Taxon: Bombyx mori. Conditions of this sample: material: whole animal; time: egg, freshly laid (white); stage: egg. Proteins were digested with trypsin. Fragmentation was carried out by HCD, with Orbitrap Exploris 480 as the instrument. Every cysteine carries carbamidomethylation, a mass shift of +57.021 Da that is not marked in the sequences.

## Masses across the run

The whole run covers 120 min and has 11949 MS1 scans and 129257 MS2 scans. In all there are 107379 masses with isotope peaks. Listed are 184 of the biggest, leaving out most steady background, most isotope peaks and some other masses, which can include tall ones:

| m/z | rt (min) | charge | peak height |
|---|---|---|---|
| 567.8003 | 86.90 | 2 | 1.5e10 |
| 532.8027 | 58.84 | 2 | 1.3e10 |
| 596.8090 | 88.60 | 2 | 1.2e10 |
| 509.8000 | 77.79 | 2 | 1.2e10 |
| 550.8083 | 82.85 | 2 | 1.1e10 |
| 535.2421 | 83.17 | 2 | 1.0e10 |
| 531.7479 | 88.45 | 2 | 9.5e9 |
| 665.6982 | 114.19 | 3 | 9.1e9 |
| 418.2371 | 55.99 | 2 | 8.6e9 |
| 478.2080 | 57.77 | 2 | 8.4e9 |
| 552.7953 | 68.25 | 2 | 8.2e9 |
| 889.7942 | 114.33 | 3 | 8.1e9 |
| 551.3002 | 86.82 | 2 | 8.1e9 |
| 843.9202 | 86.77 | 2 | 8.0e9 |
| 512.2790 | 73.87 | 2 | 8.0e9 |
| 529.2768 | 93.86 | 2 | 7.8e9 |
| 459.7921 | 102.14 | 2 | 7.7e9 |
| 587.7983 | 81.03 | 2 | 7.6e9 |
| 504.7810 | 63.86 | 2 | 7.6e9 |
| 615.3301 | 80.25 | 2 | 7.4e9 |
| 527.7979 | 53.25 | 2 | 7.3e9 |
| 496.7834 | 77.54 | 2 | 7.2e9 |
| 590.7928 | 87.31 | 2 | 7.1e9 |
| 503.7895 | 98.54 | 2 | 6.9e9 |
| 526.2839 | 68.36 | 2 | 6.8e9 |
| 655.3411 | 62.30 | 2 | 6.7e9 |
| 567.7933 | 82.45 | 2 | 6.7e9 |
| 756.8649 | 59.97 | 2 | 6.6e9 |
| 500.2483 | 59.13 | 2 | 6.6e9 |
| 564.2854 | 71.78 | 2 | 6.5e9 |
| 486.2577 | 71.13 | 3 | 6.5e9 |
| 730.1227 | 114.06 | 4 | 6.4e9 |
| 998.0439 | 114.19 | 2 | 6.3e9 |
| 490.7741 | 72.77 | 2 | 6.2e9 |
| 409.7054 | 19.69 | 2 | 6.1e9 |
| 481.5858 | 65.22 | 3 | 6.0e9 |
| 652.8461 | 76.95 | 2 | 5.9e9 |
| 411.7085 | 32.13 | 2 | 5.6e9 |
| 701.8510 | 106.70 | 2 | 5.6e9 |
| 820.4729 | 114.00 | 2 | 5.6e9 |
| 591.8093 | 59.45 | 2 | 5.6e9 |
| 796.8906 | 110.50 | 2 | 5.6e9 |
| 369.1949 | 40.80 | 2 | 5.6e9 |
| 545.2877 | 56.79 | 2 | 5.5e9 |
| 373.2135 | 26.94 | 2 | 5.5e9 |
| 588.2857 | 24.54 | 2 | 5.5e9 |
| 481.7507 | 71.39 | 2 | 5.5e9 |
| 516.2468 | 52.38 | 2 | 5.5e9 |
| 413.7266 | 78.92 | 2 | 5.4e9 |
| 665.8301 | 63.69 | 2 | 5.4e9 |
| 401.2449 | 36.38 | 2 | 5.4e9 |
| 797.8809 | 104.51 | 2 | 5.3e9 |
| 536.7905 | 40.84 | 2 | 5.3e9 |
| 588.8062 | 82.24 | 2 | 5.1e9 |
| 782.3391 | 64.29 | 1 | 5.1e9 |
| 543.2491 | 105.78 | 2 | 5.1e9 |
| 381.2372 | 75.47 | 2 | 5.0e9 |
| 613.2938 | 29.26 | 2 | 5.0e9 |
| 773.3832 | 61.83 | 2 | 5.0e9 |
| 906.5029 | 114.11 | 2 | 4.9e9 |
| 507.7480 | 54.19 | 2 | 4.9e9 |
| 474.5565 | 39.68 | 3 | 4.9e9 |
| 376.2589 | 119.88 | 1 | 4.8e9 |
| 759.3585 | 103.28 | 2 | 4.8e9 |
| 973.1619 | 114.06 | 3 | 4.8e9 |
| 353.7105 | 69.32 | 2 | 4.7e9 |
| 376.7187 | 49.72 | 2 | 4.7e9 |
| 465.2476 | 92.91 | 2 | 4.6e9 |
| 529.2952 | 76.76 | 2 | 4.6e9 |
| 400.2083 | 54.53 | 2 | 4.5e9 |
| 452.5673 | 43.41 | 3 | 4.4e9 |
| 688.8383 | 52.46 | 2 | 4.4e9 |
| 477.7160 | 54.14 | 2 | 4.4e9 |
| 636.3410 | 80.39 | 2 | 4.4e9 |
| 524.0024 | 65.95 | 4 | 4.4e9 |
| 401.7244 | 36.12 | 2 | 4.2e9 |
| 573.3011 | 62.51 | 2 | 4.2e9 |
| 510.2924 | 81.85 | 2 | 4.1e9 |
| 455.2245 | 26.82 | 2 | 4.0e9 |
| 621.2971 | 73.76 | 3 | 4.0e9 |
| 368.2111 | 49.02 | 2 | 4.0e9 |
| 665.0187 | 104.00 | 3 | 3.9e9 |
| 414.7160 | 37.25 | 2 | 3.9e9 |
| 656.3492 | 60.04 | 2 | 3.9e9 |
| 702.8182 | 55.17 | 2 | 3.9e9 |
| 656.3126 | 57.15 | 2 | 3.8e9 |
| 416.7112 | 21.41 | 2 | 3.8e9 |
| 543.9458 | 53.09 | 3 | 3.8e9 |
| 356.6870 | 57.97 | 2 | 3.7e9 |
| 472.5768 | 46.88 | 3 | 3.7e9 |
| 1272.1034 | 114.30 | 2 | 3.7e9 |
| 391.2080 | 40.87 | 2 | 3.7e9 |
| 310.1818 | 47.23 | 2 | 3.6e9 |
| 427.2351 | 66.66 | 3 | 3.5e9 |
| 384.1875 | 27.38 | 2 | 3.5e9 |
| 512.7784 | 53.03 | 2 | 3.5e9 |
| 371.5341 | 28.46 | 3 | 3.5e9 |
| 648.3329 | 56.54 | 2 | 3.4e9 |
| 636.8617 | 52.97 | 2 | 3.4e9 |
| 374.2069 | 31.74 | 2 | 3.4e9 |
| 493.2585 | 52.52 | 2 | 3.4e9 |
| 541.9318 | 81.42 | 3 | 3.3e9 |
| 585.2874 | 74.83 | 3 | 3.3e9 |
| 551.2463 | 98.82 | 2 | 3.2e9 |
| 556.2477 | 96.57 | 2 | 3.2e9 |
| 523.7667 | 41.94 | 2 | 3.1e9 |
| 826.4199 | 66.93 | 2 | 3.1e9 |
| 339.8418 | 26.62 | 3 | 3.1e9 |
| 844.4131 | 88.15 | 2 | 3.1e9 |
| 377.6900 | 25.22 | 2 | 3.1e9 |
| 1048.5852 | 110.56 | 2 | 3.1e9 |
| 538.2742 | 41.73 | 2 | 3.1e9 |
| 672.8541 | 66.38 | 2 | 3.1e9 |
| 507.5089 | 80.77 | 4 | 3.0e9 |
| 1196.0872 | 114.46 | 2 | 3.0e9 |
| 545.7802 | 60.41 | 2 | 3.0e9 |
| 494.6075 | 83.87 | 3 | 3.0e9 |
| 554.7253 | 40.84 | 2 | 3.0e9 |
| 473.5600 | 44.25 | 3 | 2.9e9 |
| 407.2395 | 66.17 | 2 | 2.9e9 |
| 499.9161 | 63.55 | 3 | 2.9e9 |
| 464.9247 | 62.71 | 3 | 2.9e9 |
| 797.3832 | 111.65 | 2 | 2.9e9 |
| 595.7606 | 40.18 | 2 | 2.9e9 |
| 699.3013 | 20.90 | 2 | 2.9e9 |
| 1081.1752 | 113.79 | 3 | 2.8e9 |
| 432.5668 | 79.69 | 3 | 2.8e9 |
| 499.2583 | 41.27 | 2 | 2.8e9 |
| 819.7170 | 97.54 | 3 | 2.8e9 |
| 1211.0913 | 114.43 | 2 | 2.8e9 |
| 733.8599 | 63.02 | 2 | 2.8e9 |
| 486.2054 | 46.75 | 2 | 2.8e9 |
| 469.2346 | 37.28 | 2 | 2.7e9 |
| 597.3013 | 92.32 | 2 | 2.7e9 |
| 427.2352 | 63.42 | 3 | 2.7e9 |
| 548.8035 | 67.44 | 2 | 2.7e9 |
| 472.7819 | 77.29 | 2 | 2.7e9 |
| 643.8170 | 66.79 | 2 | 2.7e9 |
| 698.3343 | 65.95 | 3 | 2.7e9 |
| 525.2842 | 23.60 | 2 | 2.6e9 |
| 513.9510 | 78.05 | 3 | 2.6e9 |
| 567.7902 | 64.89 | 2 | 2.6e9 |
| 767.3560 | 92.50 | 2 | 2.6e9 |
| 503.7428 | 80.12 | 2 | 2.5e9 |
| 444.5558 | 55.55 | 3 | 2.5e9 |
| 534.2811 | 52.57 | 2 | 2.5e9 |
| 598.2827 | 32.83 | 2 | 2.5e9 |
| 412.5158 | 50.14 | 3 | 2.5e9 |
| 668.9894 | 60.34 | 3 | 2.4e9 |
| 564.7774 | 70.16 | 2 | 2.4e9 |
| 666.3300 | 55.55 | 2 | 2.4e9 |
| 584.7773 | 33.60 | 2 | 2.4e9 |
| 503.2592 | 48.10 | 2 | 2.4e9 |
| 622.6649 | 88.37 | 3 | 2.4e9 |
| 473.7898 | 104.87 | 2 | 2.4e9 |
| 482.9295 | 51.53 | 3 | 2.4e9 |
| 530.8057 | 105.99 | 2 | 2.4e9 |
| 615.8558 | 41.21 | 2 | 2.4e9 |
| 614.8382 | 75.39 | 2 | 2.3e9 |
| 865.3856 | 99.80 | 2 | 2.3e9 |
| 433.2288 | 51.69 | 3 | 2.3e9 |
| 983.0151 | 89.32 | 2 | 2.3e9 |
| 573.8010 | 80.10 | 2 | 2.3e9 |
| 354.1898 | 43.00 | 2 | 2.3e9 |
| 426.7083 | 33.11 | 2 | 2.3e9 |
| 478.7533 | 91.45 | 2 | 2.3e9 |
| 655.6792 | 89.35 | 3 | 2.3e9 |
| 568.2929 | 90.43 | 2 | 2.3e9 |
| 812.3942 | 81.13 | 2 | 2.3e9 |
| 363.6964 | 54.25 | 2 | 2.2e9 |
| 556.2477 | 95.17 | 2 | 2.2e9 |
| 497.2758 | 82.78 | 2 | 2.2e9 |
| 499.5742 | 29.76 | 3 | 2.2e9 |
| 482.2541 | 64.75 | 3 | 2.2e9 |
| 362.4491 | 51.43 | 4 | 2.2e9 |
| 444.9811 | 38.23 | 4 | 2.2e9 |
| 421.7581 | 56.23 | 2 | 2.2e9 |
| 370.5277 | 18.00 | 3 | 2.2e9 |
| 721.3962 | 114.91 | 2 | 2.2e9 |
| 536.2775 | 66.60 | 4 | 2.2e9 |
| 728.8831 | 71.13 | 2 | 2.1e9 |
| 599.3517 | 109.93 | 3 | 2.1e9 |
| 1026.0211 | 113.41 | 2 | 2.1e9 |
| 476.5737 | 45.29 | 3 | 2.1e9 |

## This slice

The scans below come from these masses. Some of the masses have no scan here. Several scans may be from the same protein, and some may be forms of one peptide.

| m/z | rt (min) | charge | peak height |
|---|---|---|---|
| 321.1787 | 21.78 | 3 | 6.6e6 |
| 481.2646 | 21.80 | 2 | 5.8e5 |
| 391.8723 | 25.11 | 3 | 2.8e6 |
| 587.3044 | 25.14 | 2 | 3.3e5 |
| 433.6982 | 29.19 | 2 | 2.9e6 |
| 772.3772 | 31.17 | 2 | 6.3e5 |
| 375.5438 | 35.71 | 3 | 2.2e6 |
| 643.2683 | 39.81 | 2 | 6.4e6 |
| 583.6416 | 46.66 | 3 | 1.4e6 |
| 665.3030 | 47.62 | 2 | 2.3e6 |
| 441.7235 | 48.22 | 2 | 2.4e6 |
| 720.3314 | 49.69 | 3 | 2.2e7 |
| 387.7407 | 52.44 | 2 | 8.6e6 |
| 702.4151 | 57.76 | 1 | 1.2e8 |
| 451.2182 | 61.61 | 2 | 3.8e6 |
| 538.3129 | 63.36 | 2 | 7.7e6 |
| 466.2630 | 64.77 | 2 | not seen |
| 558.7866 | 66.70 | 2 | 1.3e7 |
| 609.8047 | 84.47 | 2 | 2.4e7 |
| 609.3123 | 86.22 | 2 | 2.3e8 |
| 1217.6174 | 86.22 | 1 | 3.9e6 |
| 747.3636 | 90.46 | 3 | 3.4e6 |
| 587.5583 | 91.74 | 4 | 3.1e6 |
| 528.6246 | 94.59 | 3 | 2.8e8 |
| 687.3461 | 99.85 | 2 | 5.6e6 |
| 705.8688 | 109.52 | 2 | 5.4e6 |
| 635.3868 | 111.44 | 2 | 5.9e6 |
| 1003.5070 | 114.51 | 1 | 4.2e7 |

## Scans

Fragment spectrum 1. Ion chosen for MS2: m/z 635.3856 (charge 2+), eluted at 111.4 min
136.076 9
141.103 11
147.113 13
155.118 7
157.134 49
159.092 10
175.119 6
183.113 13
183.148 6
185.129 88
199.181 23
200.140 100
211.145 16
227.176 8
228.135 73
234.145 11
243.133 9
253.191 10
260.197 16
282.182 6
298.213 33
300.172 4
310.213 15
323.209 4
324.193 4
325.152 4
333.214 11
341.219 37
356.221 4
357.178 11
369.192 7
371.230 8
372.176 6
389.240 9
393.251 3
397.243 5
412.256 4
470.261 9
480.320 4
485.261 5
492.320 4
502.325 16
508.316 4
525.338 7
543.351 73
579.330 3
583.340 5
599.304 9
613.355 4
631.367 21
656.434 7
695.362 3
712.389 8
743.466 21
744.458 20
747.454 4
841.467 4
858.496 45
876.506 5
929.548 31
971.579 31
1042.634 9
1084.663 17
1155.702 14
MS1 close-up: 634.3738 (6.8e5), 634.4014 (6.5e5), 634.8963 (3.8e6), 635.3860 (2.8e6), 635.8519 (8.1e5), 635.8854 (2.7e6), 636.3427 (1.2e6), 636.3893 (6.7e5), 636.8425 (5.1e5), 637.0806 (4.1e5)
Fragment matches: 147.113: y1; 234.145: y2; 333.214: y3; 543.351: y5; 656.434: y6; 743.466: y7; 929.548: y8; 1042.634: y9; 228.135: b2; 341.219: b3; 525.338: y5-H2O; 323.209: b3-H2O; 324.193: b3-NH3; 200.140: a2; 183.148: internal IP-CO; 199.181: internal LI-CO; 211.145: internal IP; 227.176: internal LI; 300.172: internal IW; 310.213: internal PLV; 397.243: internal PLVS; 159.092: imm. W
Proposed sequence: NLIWSIPLVSK
Confidence: 0.90

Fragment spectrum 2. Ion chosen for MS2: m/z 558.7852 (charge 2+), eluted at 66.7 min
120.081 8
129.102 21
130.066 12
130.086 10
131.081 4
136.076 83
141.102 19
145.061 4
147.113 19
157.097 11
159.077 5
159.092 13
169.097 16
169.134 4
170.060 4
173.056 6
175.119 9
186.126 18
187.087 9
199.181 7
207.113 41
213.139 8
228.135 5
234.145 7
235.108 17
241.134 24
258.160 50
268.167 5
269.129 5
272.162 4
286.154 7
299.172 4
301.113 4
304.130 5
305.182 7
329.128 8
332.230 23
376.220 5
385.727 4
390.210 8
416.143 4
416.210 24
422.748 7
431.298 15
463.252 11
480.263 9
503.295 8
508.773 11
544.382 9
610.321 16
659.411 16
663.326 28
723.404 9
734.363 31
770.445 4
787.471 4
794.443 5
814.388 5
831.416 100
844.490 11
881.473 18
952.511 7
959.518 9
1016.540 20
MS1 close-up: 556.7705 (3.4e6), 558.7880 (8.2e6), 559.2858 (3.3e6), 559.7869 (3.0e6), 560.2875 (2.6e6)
Fragment matches: 175.119: y1; 390.210: y3; 503.295: y4; 663.326: y5; 734.363: y6; 831.416: y7; 416.210: y7++; 286.154: b2; 814.388: b7; 258.160: a2; 268.167: internal VPA; 329.128: internal PAC; 159.092: imm. W
Proposed sequence: WVPACLSQR
Confidence: 0.99
Likely co-fragmented peptide: YASALFSAASK [z=2] - 147.113: y1; 234.145: y2; 235.108: b2; 305.182: y3; 376.220: y4; 463.252: y5; 610.321: y6; 723.404: y7; 794.443: y8; 881.473: y9; 952.511: y10

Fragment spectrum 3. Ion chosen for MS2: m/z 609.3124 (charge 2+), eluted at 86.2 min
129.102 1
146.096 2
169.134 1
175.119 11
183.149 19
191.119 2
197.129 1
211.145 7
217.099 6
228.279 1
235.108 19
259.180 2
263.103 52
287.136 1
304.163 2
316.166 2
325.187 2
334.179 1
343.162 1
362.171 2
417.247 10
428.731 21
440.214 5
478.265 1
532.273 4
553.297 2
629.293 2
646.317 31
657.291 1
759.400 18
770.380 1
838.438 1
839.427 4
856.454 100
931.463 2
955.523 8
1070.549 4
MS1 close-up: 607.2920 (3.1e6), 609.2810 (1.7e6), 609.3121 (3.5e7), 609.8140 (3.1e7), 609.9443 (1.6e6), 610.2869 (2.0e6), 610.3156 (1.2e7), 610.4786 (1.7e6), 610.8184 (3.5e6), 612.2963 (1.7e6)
Fragment matches: 175.119: y1; 304.163: y2; 417.247: y3; 532.273: y4; 646.317: y5; 759.400: y6; 856.454: y7; 428.731: y7++; 955.523: y8; 478.265: y8++; 1070.549: y9; 263.103: b2; 362.171: b3; 287.136: y2-NH3; 629.293: y5-NH3; 838.438: y7-H2O; 839.427: y7-NH3; 235.108: a2; 334.179: a3; 169.134: internal VP-CO; 183.149: internal PI-CO; 197.129: internal VP; 211.145: internal PI; 325.187: internal PIN; 343.162: internal IND; 440.214: internal PIND; 553.297: internal PINDI
Proposed sequence: FDVPINDIER
Confidence: 0.99

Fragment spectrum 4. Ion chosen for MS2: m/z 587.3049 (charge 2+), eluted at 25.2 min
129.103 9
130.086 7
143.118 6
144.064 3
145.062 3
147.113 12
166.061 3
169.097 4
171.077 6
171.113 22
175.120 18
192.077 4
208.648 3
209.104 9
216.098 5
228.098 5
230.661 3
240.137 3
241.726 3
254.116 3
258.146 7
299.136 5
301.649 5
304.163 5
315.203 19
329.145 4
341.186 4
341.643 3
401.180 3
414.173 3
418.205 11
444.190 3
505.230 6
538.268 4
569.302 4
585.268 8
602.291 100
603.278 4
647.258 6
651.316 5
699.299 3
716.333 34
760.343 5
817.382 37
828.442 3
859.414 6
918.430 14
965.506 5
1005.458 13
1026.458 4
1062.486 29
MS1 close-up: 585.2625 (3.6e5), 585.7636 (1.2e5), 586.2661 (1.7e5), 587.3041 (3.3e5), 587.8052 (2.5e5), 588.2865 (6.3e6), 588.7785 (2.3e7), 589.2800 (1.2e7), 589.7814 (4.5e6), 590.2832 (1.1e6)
Fragment matches: 147.113: y1; 315.203: y3; 828.442: y8; 965.506: y9; 209.104: b2; 647.258: b6; 760.343: b7; 859.414: b8; 129.103: y1-H2O; 130.086: y1-NH3
Proposed sequence: AHHEGDIVPAK
Confidence: 0.90
Likely co-fragmented peptide: LGSTTNPSNER [z=2] - 171.113: b2; 175.120: y1; 258.146: b3; 304.163: y2; 418.205: y3; 602.291: y5; 716.333: y6; 817.382: y7; 918.430: y8; 1005.458: y9; 1062.486: y10

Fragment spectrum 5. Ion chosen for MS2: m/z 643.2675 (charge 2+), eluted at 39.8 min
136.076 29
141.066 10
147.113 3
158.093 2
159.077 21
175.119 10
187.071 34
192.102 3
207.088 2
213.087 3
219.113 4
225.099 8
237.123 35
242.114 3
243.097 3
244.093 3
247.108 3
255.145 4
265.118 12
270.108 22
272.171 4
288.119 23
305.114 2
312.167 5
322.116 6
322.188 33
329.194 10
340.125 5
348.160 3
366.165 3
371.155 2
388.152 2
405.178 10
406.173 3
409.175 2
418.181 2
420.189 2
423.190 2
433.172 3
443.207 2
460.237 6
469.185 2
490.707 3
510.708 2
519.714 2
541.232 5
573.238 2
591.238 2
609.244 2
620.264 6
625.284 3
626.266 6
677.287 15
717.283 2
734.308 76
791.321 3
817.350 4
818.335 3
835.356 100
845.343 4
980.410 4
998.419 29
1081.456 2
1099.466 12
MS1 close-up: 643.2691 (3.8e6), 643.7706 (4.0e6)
Fragment matches: 175.119: y1; 272.171: y2; 329.194: y3; 460.237: y4; 620.264: y5; 677.287: y6; 734.308: y7; 835.356: y8; 418.181: y8++; 998.419: y9; 1099.466: y10; 187.071: b2; 288.119: b3; 158.093: y1-NH3; 255.145: y2-NH3; 312.167: y3-NH3; 443.207: y4-NH3; 717.283: y7-NH3; 817.350: y8-H2O; 818.335: y8-NH3; 409.175: y8-H2O++; 980.410: y9-H2O; 490.707: y9-H2O++; 1081.456: y10-H2O; 541.232: y10-H2O++; 270.108: b3-H2O; 433.172: b4-H2O; 591.238: b6-H2O; 159.077: a2; 237.123: internal TY-CO; 247.108: internal TY-H2O; 265.118: internal TY; 366.165: internal TYT; 423.190: internal TYTG; 136.076: imm. Y
Proposed sequence: GETYTGGCMGPR
Confidence: 0.99

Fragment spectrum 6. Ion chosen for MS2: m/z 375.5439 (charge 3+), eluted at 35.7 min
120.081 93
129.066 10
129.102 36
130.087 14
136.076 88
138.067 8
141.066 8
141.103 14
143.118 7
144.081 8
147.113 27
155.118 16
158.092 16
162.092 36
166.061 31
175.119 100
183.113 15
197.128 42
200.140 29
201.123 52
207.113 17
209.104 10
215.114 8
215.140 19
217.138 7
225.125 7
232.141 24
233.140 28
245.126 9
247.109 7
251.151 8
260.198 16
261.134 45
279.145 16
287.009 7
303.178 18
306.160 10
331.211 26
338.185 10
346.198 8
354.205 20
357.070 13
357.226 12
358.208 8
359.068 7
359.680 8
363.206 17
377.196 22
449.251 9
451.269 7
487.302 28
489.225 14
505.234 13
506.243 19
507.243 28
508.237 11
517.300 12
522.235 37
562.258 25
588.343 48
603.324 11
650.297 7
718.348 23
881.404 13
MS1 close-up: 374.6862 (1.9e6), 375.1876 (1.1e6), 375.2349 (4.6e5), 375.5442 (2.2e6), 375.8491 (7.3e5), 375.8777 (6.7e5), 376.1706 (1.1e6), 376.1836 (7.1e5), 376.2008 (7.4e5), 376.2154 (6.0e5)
Fragment matches: 175.119: y1; 232.141: y2; 331.211: y3; 487.302: y5; 588.343: y6; 363.206: y7++; 449.251: y9++; 158.092: y1-NH3; 215.114: y2-NH3; 354.205: y7-H2O++; 200.140: a2
Proposed sequence: NLTAHTGVVGR
Confidence: 0.99

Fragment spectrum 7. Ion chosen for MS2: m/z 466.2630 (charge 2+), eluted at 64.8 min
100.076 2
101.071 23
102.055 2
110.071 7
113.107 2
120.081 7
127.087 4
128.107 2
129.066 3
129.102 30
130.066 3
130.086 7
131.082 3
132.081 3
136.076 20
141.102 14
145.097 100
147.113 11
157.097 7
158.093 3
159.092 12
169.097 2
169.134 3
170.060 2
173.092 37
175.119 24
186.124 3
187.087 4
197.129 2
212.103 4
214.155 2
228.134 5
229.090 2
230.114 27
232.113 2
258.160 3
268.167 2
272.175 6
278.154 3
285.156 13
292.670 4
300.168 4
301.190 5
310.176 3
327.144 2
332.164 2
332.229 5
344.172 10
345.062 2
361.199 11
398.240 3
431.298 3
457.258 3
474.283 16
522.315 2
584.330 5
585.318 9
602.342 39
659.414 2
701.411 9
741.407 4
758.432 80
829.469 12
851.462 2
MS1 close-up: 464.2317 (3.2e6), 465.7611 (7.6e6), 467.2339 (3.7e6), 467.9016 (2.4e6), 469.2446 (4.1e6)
Fragment matches: no ion series assigned
Proposed sequence: none found

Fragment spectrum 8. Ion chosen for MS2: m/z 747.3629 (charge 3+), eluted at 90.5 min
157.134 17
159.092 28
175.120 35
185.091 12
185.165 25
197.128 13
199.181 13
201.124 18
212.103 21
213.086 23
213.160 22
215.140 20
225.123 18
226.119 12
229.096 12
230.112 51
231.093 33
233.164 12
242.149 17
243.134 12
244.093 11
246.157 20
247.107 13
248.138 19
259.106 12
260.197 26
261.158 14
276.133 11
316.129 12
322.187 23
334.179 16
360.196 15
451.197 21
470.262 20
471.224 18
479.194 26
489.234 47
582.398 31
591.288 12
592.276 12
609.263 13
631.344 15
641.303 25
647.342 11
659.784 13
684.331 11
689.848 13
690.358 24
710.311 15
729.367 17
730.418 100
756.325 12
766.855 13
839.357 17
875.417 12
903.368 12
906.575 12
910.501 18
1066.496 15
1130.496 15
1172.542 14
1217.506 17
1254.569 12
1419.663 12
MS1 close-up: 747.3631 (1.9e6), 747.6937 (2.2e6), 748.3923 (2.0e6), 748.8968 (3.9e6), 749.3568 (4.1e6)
Fragment matches: 175.120: y1; 246.157: y2; 641.303: y5; 756.325: y6; 903.368: y7; 1130.496: y10; 1217.506: y11; 609.263: y11++; 659.784: y12++; 710.311: y13++; 766.855: y14++; 276.133: b2; 1066.496: y10-CH4SO; 1254.569: y12-CH4SO; 259.106: b2-NH3; 316.129: b3-NH3; 479.194: b4-NH3; 591.288: b5-H2O; 592.276: b5-NH3; 690.358: b6-H2O; 248.138: a2; 334.179: internal GYL
Proposed sequence: QFGYLVLTTSGGIM(ox)DHEEAR
Confidence: 0.99

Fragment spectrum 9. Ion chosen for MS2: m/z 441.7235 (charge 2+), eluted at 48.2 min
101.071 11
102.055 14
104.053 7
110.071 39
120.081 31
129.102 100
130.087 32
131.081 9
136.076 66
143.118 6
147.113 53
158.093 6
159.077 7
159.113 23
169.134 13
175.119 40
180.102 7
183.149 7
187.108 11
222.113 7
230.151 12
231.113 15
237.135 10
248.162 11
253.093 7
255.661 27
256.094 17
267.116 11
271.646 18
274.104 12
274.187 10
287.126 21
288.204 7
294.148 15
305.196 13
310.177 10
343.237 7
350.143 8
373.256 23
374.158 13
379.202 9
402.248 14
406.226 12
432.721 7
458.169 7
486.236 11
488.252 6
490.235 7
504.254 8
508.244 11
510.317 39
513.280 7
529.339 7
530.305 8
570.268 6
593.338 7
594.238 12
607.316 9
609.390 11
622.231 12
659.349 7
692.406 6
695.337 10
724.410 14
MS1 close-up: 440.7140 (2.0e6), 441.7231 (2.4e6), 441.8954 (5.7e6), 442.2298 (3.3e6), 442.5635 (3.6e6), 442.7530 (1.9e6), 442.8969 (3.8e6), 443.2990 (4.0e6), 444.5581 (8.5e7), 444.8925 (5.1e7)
Fragment matches: 147.113: y1; 248.162: y2; 379.202: y3; 508.244: y4; 607.316: y5; 504.254: b4; 129.102: y1-H2O; 130.087: y1-NH3; 230.151: y2-H2O; 490.235: y4-H2O; 486.236: b4-H2O; 101.071: a1; 432.721: precursor-H2O++; 102.055: imm. E; 104.053: imm. M; 120.081: imm. F
Proposed sequence: QFVEMTK
Confidence: 0.98

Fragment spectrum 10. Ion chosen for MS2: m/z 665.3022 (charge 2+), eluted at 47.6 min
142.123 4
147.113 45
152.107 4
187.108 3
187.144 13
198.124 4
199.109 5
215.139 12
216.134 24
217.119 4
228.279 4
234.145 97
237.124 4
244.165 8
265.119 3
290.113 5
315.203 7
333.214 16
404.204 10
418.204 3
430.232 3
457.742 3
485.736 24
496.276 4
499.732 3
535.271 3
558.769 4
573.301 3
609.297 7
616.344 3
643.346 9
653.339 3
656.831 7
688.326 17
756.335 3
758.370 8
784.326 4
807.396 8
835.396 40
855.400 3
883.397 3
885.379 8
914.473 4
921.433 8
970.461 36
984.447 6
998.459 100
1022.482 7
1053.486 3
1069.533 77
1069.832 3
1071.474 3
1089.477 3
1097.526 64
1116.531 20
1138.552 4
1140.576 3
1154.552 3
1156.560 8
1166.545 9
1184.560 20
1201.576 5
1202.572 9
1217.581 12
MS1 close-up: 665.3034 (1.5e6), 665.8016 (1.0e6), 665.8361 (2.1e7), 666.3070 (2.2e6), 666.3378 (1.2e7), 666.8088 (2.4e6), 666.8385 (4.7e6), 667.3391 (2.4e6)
Fragment matches: 147.113: y1; 244.165: y2; 315.203: y3; 430.232: y4; 643.346: y6; 758.370: y7; 921.433: y8; 1022.482: y9; 290.113: b3-H2O
Proposed sequence: GSYTYDNVDAPK
Confidence: 0.90
Likely co-fragmented peptide: LTSDRDFYVSK [z=2] - 215.139: b2; 234.145: y2; 333.214: y3; 496.276: y4; 573.301: b5; 688.326: b6; 835.396: b7; 914.473: y7; 998.459: b8; 1097.526: b9; 1116.531: y9; 1184.560: b10; 1217.581: y10

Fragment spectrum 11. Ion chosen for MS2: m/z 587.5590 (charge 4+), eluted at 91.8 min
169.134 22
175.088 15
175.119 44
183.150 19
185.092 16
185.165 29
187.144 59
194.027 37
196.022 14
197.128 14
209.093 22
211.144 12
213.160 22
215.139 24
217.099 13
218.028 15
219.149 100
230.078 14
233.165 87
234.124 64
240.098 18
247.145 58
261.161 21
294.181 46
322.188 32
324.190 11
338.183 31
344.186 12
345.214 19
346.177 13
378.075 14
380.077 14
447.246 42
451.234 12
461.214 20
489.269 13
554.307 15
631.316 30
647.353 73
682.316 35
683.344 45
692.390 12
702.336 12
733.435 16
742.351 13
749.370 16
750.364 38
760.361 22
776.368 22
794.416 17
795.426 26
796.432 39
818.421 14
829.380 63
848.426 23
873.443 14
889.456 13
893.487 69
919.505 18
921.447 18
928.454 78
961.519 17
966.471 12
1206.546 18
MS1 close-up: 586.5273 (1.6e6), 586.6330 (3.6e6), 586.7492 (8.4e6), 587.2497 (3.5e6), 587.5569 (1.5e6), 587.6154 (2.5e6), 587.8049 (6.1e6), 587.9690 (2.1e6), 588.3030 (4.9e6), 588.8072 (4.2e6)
Fragment matches: 175.119: y1; 554.307: y4; 683.344: y5; 796.432: y6; 893.487: y7; 447.246: y7++; 261.161: b2; 873.443: b8-H2O; 233.165: a2
Proposed sequence: FINDSSVKPVFGYPLEEHLR
Confidence: 0.90

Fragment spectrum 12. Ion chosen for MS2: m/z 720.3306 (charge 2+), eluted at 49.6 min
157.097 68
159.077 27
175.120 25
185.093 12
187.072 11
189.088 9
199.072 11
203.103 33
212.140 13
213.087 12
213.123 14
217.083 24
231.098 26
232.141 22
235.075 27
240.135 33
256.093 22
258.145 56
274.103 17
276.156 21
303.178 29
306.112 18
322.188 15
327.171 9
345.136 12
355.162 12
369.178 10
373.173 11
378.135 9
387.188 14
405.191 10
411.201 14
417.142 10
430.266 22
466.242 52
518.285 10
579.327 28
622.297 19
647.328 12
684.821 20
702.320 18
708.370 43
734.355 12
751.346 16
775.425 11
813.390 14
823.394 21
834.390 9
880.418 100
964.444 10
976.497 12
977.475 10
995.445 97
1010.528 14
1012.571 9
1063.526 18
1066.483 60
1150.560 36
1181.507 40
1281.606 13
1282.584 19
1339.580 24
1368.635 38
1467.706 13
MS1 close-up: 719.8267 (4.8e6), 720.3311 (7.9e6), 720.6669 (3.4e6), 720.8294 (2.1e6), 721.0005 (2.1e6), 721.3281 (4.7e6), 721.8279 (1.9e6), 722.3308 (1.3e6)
Fragment matches: 175.120: y1; 232.141: y2; 303.178: y3; 466.242: y4; 579.327: y5; 708.370: y6; 823.394: y7; 880.418: y8; 995.445: y9; 1066.483: y10; 1181.507: y11; 1339.580: y13; 157.097: b2; 258.145: b3; 373.173: b4; 240.135: b3-H2O; 355.162: b4-H2O; 159.077: internal GT; 187.072: internal DA; 189.088: internal TD-CO; 199.072: internal TD-H2O; 217.083: internal TD; 256.093: internal GTD-H2O; 274.103: internal GTD
Proposed sequence: VGTDADGDEIYAGR selected as M+1
Confidence: 0.99

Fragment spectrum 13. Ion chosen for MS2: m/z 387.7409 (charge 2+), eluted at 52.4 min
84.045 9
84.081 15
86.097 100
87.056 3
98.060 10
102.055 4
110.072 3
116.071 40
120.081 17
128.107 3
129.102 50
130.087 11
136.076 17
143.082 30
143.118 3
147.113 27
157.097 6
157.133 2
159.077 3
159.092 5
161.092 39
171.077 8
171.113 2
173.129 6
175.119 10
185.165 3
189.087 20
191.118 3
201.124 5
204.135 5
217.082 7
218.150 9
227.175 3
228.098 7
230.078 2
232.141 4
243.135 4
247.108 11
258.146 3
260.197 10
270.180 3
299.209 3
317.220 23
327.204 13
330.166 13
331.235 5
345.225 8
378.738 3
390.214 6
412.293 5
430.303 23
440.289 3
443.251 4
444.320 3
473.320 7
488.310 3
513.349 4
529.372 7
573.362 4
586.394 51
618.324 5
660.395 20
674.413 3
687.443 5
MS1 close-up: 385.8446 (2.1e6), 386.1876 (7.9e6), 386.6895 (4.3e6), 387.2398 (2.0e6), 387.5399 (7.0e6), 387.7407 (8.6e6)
Fragment matches: 147.113: y1; 260.197: y2; 317.220: y3; 430.303: y4; 529.372: y5; 586.394: y6; 687.443: y7; 189.087: b2; 129.102: y1-H2O; 130.087: y1-NH3; 299.209: y3-H2O; 412.293: y4-H2O; 171.077: b2-H2O; 228.098: b3-H2O; 161.092: a2; 378.738: precursor-H2O++; 143.118: internal IG-CO; 157.097: internal GV; 159.077: internal TG; 171.113: internal IG; 258.146: internal TGV; 270.180: internal GVI; 327.204: internal GVIG; 84.081: imm. K-NH3; 86.097: imm. L/I
Proposed sequence: STGVIGLK
Confidence: 0.99

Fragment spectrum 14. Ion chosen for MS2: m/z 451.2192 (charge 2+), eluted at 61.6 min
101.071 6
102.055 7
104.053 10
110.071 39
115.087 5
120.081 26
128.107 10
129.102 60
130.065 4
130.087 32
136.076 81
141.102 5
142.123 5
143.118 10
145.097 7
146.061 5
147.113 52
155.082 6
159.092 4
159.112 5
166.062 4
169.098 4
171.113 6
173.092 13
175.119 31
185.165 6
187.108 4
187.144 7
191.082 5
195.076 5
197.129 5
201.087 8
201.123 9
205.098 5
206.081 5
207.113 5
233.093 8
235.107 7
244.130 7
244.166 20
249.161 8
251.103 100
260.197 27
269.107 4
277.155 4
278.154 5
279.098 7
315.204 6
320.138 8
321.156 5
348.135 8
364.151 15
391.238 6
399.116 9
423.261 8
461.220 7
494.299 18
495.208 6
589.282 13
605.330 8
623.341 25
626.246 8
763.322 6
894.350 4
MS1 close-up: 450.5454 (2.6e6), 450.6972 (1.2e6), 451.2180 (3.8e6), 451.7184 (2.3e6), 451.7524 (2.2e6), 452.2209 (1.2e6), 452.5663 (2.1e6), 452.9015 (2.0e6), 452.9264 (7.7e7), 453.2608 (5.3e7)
Fragment matches: 147.113: y1; 260.197: y2; 423.261: y3; 494.299: y4; 623.341: y5; 279.098: b2; 129.102: y1-H2O; 130.087: y1-NH3; 605.330: y5-H2O; 251.103: a2; 173.092: internal EA-CO; 201.087: internal EA; 207.113: internal AY-CO; 235.107: internal AY; 249.161: internal YL-CO; 277.155: internal YL; 364.151: internal YEA; 102.055: imm. E; 136.076: imm. Y
Proposed sequence: DYEAYLK
Confidence: 0.98

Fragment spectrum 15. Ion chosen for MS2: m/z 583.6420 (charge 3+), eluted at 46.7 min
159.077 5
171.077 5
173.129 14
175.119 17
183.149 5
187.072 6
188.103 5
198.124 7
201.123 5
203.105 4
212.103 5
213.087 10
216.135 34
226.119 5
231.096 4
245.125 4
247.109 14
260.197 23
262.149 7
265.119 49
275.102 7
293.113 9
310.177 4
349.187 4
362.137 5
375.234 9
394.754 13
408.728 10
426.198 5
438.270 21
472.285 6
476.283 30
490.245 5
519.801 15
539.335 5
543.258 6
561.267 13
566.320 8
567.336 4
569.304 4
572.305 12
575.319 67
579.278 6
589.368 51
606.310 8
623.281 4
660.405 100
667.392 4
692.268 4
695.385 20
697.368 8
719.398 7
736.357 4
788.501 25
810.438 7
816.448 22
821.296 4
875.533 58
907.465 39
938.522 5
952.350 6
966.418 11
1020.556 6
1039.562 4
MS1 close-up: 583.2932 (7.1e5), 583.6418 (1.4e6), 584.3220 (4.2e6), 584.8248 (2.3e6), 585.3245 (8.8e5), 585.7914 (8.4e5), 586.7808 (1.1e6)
Fragment matches: 572.305: y5; 695.385: y12++; 569.304: b5; 697.368: b6; 349.187: b6++; 810.438: b7; 938.522: b8; 1039.562: b9
Proposed sequence: DSRPLQLQTHPNVDK selected as M+1
Confidence: 0.55

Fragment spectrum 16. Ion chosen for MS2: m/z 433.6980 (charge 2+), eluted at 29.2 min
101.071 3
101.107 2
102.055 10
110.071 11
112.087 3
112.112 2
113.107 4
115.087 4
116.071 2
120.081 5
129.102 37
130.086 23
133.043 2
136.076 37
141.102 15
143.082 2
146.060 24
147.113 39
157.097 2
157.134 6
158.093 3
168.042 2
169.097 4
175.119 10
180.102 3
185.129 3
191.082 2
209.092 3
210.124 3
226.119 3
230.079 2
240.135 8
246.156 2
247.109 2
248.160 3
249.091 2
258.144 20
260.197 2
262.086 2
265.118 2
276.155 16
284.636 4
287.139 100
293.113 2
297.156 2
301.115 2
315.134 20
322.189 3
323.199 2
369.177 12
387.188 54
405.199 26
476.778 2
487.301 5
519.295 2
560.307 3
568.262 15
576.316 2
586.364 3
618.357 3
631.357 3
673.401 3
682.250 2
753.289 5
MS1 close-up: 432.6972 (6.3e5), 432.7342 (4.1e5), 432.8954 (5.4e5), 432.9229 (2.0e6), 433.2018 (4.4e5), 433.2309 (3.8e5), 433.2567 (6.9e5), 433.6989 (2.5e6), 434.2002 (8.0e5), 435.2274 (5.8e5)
Fragment matches: no ion series assigned
Proposed sequence: unidentified

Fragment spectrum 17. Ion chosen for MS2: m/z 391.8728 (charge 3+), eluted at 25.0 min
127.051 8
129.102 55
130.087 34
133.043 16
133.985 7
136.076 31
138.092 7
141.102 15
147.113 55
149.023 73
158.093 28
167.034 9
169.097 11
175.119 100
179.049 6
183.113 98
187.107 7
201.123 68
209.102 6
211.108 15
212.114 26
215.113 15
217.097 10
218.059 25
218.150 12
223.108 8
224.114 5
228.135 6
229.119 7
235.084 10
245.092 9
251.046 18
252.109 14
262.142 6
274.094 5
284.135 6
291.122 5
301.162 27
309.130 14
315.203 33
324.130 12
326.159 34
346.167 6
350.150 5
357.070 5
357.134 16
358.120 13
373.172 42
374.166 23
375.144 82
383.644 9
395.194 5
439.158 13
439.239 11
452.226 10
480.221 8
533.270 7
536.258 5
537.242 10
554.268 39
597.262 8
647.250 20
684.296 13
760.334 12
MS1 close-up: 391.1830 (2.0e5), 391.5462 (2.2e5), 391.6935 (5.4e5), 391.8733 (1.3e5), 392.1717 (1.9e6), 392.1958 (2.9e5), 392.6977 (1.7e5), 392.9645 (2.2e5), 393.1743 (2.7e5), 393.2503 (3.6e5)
The same neutral mass as scan 4, in a different charge state and at about the same time. The peaks in common include scan 4's b2, b6, b7, y1 and y3.
Fragment matches: 147.113: y1; 218.150: y2; 315.203: y3; 209.102: b2; 346.167: b3; 647.250: b6; 324.130: b6++; 760.334: b7; 129.102: y1-H2O; 130.087: y1-NH3; 201.123: y2-NH3
Proposed sequence: AHHEGDIVPAK
Confidence: 0.99

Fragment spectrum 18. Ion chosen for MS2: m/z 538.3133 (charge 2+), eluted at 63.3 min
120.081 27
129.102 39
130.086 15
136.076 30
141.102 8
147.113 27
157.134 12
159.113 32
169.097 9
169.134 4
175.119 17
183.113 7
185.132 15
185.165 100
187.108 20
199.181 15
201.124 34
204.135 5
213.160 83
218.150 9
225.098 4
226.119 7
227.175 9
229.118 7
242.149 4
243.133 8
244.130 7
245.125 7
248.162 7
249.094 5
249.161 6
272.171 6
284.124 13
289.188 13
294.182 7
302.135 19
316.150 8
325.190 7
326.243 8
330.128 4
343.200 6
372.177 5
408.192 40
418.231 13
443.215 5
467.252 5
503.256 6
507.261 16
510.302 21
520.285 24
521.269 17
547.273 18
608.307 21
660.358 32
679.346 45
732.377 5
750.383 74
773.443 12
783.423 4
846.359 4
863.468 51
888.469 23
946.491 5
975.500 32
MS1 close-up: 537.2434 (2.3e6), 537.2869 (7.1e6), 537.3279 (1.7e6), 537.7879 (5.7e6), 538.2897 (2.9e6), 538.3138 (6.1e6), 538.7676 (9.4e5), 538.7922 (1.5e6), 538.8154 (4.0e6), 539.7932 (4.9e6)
Fragment matches: 147.113: y1; 248.162: y2; 408.192: y3; 507.261: y4; 608.307: y5; 679.346: y6; 750.383: y7; 863.468: y8; 213.160: b2; 326.243: b3; 129.102: y1-H2O; 130.086: y1-NH3; 732.377: y7-H2O; 185.165: a2; 183.113: internal TV-H2O; 199.181: internal LI-CO; 201.124: internal TV; 226.119: internal AAT-H2O; 227.175: internal LI; 244.130: internal AAT; 343.200: internal AATV
Proposed sequence: VLIAATVCTK
Confidence: 0.99

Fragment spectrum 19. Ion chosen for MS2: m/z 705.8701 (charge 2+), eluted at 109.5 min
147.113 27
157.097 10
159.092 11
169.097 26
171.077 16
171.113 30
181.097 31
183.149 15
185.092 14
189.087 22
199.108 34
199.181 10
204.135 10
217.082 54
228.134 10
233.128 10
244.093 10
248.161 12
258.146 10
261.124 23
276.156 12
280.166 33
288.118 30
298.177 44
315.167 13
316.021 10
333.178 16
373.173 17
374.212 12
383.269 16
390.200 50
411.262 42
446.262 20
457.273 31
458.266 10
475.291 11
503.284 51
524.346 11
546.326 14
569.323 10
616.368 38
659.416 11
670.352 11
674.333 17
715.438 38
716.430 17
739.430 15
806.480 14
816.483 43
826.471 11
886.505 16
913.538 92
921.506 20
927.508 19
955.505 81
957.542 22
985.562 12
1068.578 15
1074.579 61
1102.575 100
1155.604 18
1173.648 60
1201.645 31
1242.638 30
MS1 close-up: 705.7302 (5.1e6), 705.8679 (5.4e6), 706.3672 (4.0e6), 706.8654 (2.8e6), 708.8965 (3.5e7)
Fragment matches: 147.113: y1; 248.161: y2; 475.291: y4; 546.326: y5; 659.416: y6; 806.480: y7; 921.506: y8; 1068.578: y9; 1155.604: y10; 1242.638: y11; 670.352: y12++; 169.097: b2; 458.266: y4-NH3; 228.134: a3
Proposed sequence: APSSFDFLANLTK
Confidence: 0.99
Likely co-fragmented peptide: TDAVMRPLAFVPTVIINEK [z=3] - 217.082: b2; 276.156: y2; 288.118: b3; 390.200: y3; 503.284: y4; 616.368: y5; 674.333: b6; 715.438: y6; 816.483: y7; 913.538: y8; 955.505: b9; 1102.575: b10; 1201.645: b11

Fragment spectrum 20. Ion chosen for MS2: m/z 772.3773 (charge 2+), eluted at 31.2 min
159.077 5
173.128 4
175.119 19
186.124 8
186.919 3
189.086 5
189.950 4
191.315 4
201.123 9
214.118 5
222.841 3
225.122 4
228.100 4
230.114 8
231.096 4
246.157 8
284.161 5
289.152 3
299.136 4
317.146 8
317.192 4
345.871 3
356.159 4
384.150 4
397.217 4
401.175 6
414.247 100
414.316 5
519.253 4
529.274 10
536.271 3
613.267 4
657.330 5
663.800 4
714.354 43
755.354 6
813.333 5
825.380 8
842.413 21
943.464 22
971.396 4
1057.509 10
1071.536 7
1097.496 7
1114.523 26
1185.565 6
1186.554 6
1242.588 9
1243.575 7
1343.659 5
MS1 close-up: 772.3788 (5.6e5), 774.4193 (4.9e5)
Fragment matches: 175.119: y1; 246.157: y2; 317.192: y3; 414.247: y4; 529.274: y5; 657.330: y6; 714.354: y7; 842.413: y8; 943.464: y9; 1057.509: y10; 1114.523: y11; 1185.565: y12; 1242.588: y13; 201.123: b2; 397.217: y4-NH3; 825.380: y8-NH3; 1097.496: y11-NH3; 663.800: y14-NH3++; 284.161: b3-H2O; 173.128: a2; 159.077: internal TG; 189.086: internal ST; 230.114: internal TQ; 317.146: internal STGA; 401.175: internal GNTQ
Proposed sequence: LSTGAGNTQGQDPAAR
Confidence: 0.99

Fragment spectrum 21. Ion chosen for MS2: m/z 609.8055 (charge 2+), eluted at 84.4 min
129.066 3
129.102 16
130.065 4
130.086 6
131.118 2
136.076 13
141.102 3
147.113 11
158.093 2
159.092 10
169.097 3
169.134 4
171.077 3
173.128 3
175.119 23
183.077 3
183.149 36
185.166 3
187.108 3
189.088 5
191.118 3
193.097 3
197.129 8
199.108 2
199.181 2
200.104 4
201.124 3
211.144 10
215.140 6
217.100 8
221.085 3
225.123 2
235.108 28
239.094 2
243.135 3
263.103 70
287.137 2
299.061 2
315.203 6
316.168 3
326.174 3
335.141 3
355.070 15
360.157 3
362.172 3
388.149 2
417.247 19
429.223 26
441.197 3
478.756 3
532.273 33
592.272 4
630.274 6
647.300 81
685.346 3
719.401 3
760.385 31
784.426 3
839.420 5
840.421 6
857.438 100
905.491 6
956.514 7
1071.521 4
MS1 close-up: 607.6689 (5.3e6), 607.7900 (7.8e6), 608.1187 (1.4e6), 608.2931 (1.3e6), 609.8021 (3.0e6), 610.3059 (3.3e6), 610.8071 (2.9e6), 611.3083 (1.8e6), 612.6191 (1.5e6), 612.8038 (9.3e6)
Relative to scan 3, this peptide measures about 0.99 Da heavier. The peaks in common include that scan's b2, b3, y1, y3 and y4. Moved by the same mass, divided by the ion's charge: that scan's y5 to 647.300, y6 to 760.385, y7 to 857.438, y7++ to 429.223, y8 to 956.514.
Fragment matches: 175.119: y1; 417.247: y3; 532.273: y4; 647.300: y5; 760.385: y6; 857.438: y7; 429.223: y7++; 956.514: y8; 478.756: y8++; 263.103: b2; 362.172: b3; 158.093: y1-NH3; 287.137: y2-NH3; 630.274: y5-NH3; 839.420: y7-H2O; 235.108: a2; 169.134: internal VP-CO; 183.149: internal PI-CO; 197.129: internal VP; 211.144: internal PI; 215.140: internal IE-CO; 225.123: internal IE-H2O; 243.135: internal IE; 326.174: internal PIN(deam); 441.197: internal PIN(deam)D
Proposed sequence: FDVPIN(deam)DIER
Confidence: 0.99

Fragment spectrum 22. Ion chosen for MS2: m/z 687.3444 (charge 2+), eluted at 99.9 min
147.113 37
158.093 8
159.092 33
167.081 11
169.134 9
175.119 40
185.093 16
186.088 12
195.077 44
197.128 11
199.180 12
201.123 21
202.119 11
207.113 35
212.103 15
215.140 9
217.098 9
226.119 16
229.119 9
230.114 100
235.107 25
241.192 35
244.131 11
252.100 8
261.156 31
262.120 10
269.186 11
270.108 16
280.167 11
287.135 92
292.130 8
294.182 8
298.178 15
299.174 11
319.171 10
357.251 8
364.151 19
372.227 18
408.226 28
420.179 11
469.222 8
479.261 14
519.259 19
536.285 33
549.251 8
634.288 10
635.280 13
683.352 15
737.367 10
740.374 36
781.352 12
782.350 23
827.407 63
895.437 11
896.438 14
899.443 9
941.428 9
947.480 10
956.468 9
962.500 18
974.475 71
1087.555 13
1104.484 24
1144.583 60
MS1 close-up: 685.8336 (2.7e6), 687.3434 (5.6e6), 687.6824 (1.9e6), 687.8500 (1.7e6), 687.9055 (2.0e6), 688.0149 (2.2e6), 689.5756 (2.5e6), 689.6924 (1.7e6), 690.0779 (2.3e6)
Fragment matches: 147.113: y1; 261.156: y2; 408.226: y3; 479.261: y4; 536.285: y5; 683.352: y6; 740.374: y7; 827.407: y8; 974.475: y9; 1087.555: y10; 1144.583: y11; 230.114: b2; 287.135: b3; 895.437: b9; 244.131: y2-NH3; 519.259: y5-NH3; 956.468: y9-H2O; 212.103: b2-H2O; 270.108: b3-NH3; 202.119: a2; 158.093: internal QG-CO; 186.088: internal QG; 207.113: internal FS-CO; 217.098: internal FS-H2O; 235.107: internal FS; 262.120: internal FN; 292.130: internal FSG; 299.174: internal QGL
Proposed sequence: TQGLFSGFGAFNK
Confidence: 0.99

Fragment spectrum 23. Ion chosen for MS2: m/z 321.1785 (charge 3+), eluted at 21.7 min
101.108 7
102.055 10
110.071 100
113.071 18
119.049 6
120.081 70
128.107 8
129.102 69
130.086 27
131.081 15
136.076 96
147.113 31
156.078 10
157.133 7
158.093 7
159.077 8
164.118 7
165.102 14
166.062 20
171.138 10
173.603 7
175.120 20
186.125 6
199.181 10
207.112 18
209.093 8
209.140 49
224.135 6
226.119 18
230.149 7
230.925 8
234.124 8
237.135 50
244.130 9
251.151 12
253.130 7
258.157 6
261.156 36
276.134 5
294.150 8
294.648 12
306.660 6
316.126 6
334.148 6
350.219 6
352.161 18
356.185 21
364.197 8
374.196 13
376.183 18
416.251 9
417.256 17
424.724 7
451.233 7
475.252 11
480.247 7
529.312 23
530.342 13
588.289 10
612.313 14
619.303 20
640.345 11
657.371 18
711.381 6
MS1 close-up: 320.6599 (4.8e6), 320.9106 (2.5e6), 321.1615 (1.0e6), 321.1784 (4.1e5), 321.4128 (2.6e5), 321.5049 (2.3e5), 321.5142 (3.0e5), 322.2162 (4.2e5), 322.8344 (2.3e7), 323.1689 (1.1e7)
Fragment matches: 147.113: y1; 261.156: y2; 131.081: y2++; 376.183: y3; 475.252: y4; 612.313: y5; 306.660: y5++; 711.381: y6; 424.724: y7++; 251.151: b2; 350.219: b3; 129.102: y1-H2O; 130.086: y1-NH3; 244.130: y2-NH3; 352.161: internal HVD; 374.196: internal HVH; 451.233: internal VHVD; 101.108: imm. K; 110.071: imm. H
Proposed sequence: IHVHVDNK
Confidence: 0.99

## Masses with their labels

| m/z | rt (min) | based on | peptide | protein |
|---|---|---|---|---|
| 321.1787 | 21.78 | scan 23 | IHVHVDNK | COPD |
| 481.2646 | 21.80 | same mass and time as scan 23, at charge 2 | IHVHVDNK | COPD |
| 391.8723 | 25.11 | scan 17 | AHHEGDIVPAK | Putative farnesoic acid O-methyl transferase (Q0PKS1) |
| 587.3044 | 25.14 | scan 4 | AHHEGDIVPAK | Putative farnesoic acid O-methyl transferase (Q0PKS1) |
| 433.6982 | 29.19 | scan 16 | no label | - |
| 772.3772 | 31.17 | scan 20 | LSTGAGNTQGQDPAAR | Rho-GAP domain-containing protein (A0A8R2R5H6) |
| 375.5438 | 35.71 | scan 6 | NLTAHTGVVGR | Rho-GAP domain-containing protein (A0A8R2R5H6) |
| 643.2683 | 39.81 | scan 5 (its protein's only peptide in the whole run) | GETYTGGCMGPR | Transmembrane protein 50A (A0A8R2ALW3) (rests on one peptide) |
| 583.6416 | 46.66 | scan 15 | DSRPLQLQTHPNVDK selected as M+1 (uncertain) | COPD, if the peptide is right |
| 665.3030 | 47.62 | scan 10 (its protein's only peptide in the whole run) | GSYTYDNVDAPK | Amine oxidase domain-containing protein (A0A8R2QVW2) (rests on one peptide) |
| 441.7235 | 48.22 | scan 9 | QFVEMTK | COPD |
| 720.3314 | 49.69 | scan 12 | VGTDADGDEIYAGR selected as M+1 | Putative farnesoic acid O-methyl transferase (Q0PKS1) |
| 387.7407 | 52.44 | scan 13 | STGVIGLK | COPD |
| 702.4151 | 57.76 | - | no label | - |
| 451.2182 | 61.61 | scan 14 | DYEAYLK | RanBD1 domain-containing protein (A0A8R2C717) |
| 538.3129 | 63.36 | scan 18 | VLIAATVCTK | COPD |
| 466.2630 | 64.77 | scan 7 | no label | - |
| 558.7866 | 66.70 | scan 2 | WVPACLSQR | Putative farnesoic acid O-methyl transferase (Q0PKS1) |
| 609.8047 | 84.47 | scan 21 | FDVPIN(deam)DIER | RpS15A |
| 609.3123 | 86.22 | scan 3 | FDVPINDIER | RpS15A |
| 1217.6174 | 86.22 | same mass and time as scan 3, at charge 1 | FDVPINDIER | RpS15A |
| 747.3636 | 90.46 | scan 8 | QFGYLVLTTSGGIM(ox)DHEEAR | RpS15A |
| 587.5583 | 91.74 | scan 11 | FINDSSVKPVFGYPLEEHLR | Rho-GAP domain-containing protein (A0A8R2R5H6) |
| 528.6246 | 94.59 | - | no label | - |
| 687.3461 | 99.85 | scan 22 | TQGLFSGFGAFNK | RanBD1 domain-containing protein (A0A8R2C717) |
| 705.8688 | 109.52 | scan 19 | APSSFDFLANLTK | RanBD1 domain-containing protein (A0A8R2C717) |
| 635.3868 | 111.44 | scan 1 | NLIWSIPLVSK | COPD |
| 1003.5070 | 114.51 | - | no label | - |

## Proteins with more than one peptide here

- Scans 1, 9, 13, 18 and 23: 5 peptides of Coatomer subunit delta (COPD, D2Y4R5). These scans cover residues 2-11, 20-26, 308-315, 335-342 and 432-442 of its 507 residues. Scan 15 may belong here too.
- Scans 2, 4, 12 and 17: 3 peptides of Putative farnesoic acid O-methyl transferase (778521, Q0PKS1). These scans cover residues 92-100 and 109-133 of its 232 residues.
- Scans 3, 8 and 21: 2 peptides of Ribosomal protein S15A (RpS15A, Q5UAM7). These scans cover residues 79-88 and 97-116 of its 129 residues.
- Scans 6, 11 and 20: 3 peptides of Rho-GAP domain-containing protein (A0A8R2R5H6). These scans cover residues 50-65, 240-259 and 681-691 of its 884 residues.
- Scans 14, 19 and 22: 3 peptides of RanBD1 domain-containing protein (A0A8R2C717). These scans cover residues 60-85 and 296-302 of its 582 residues.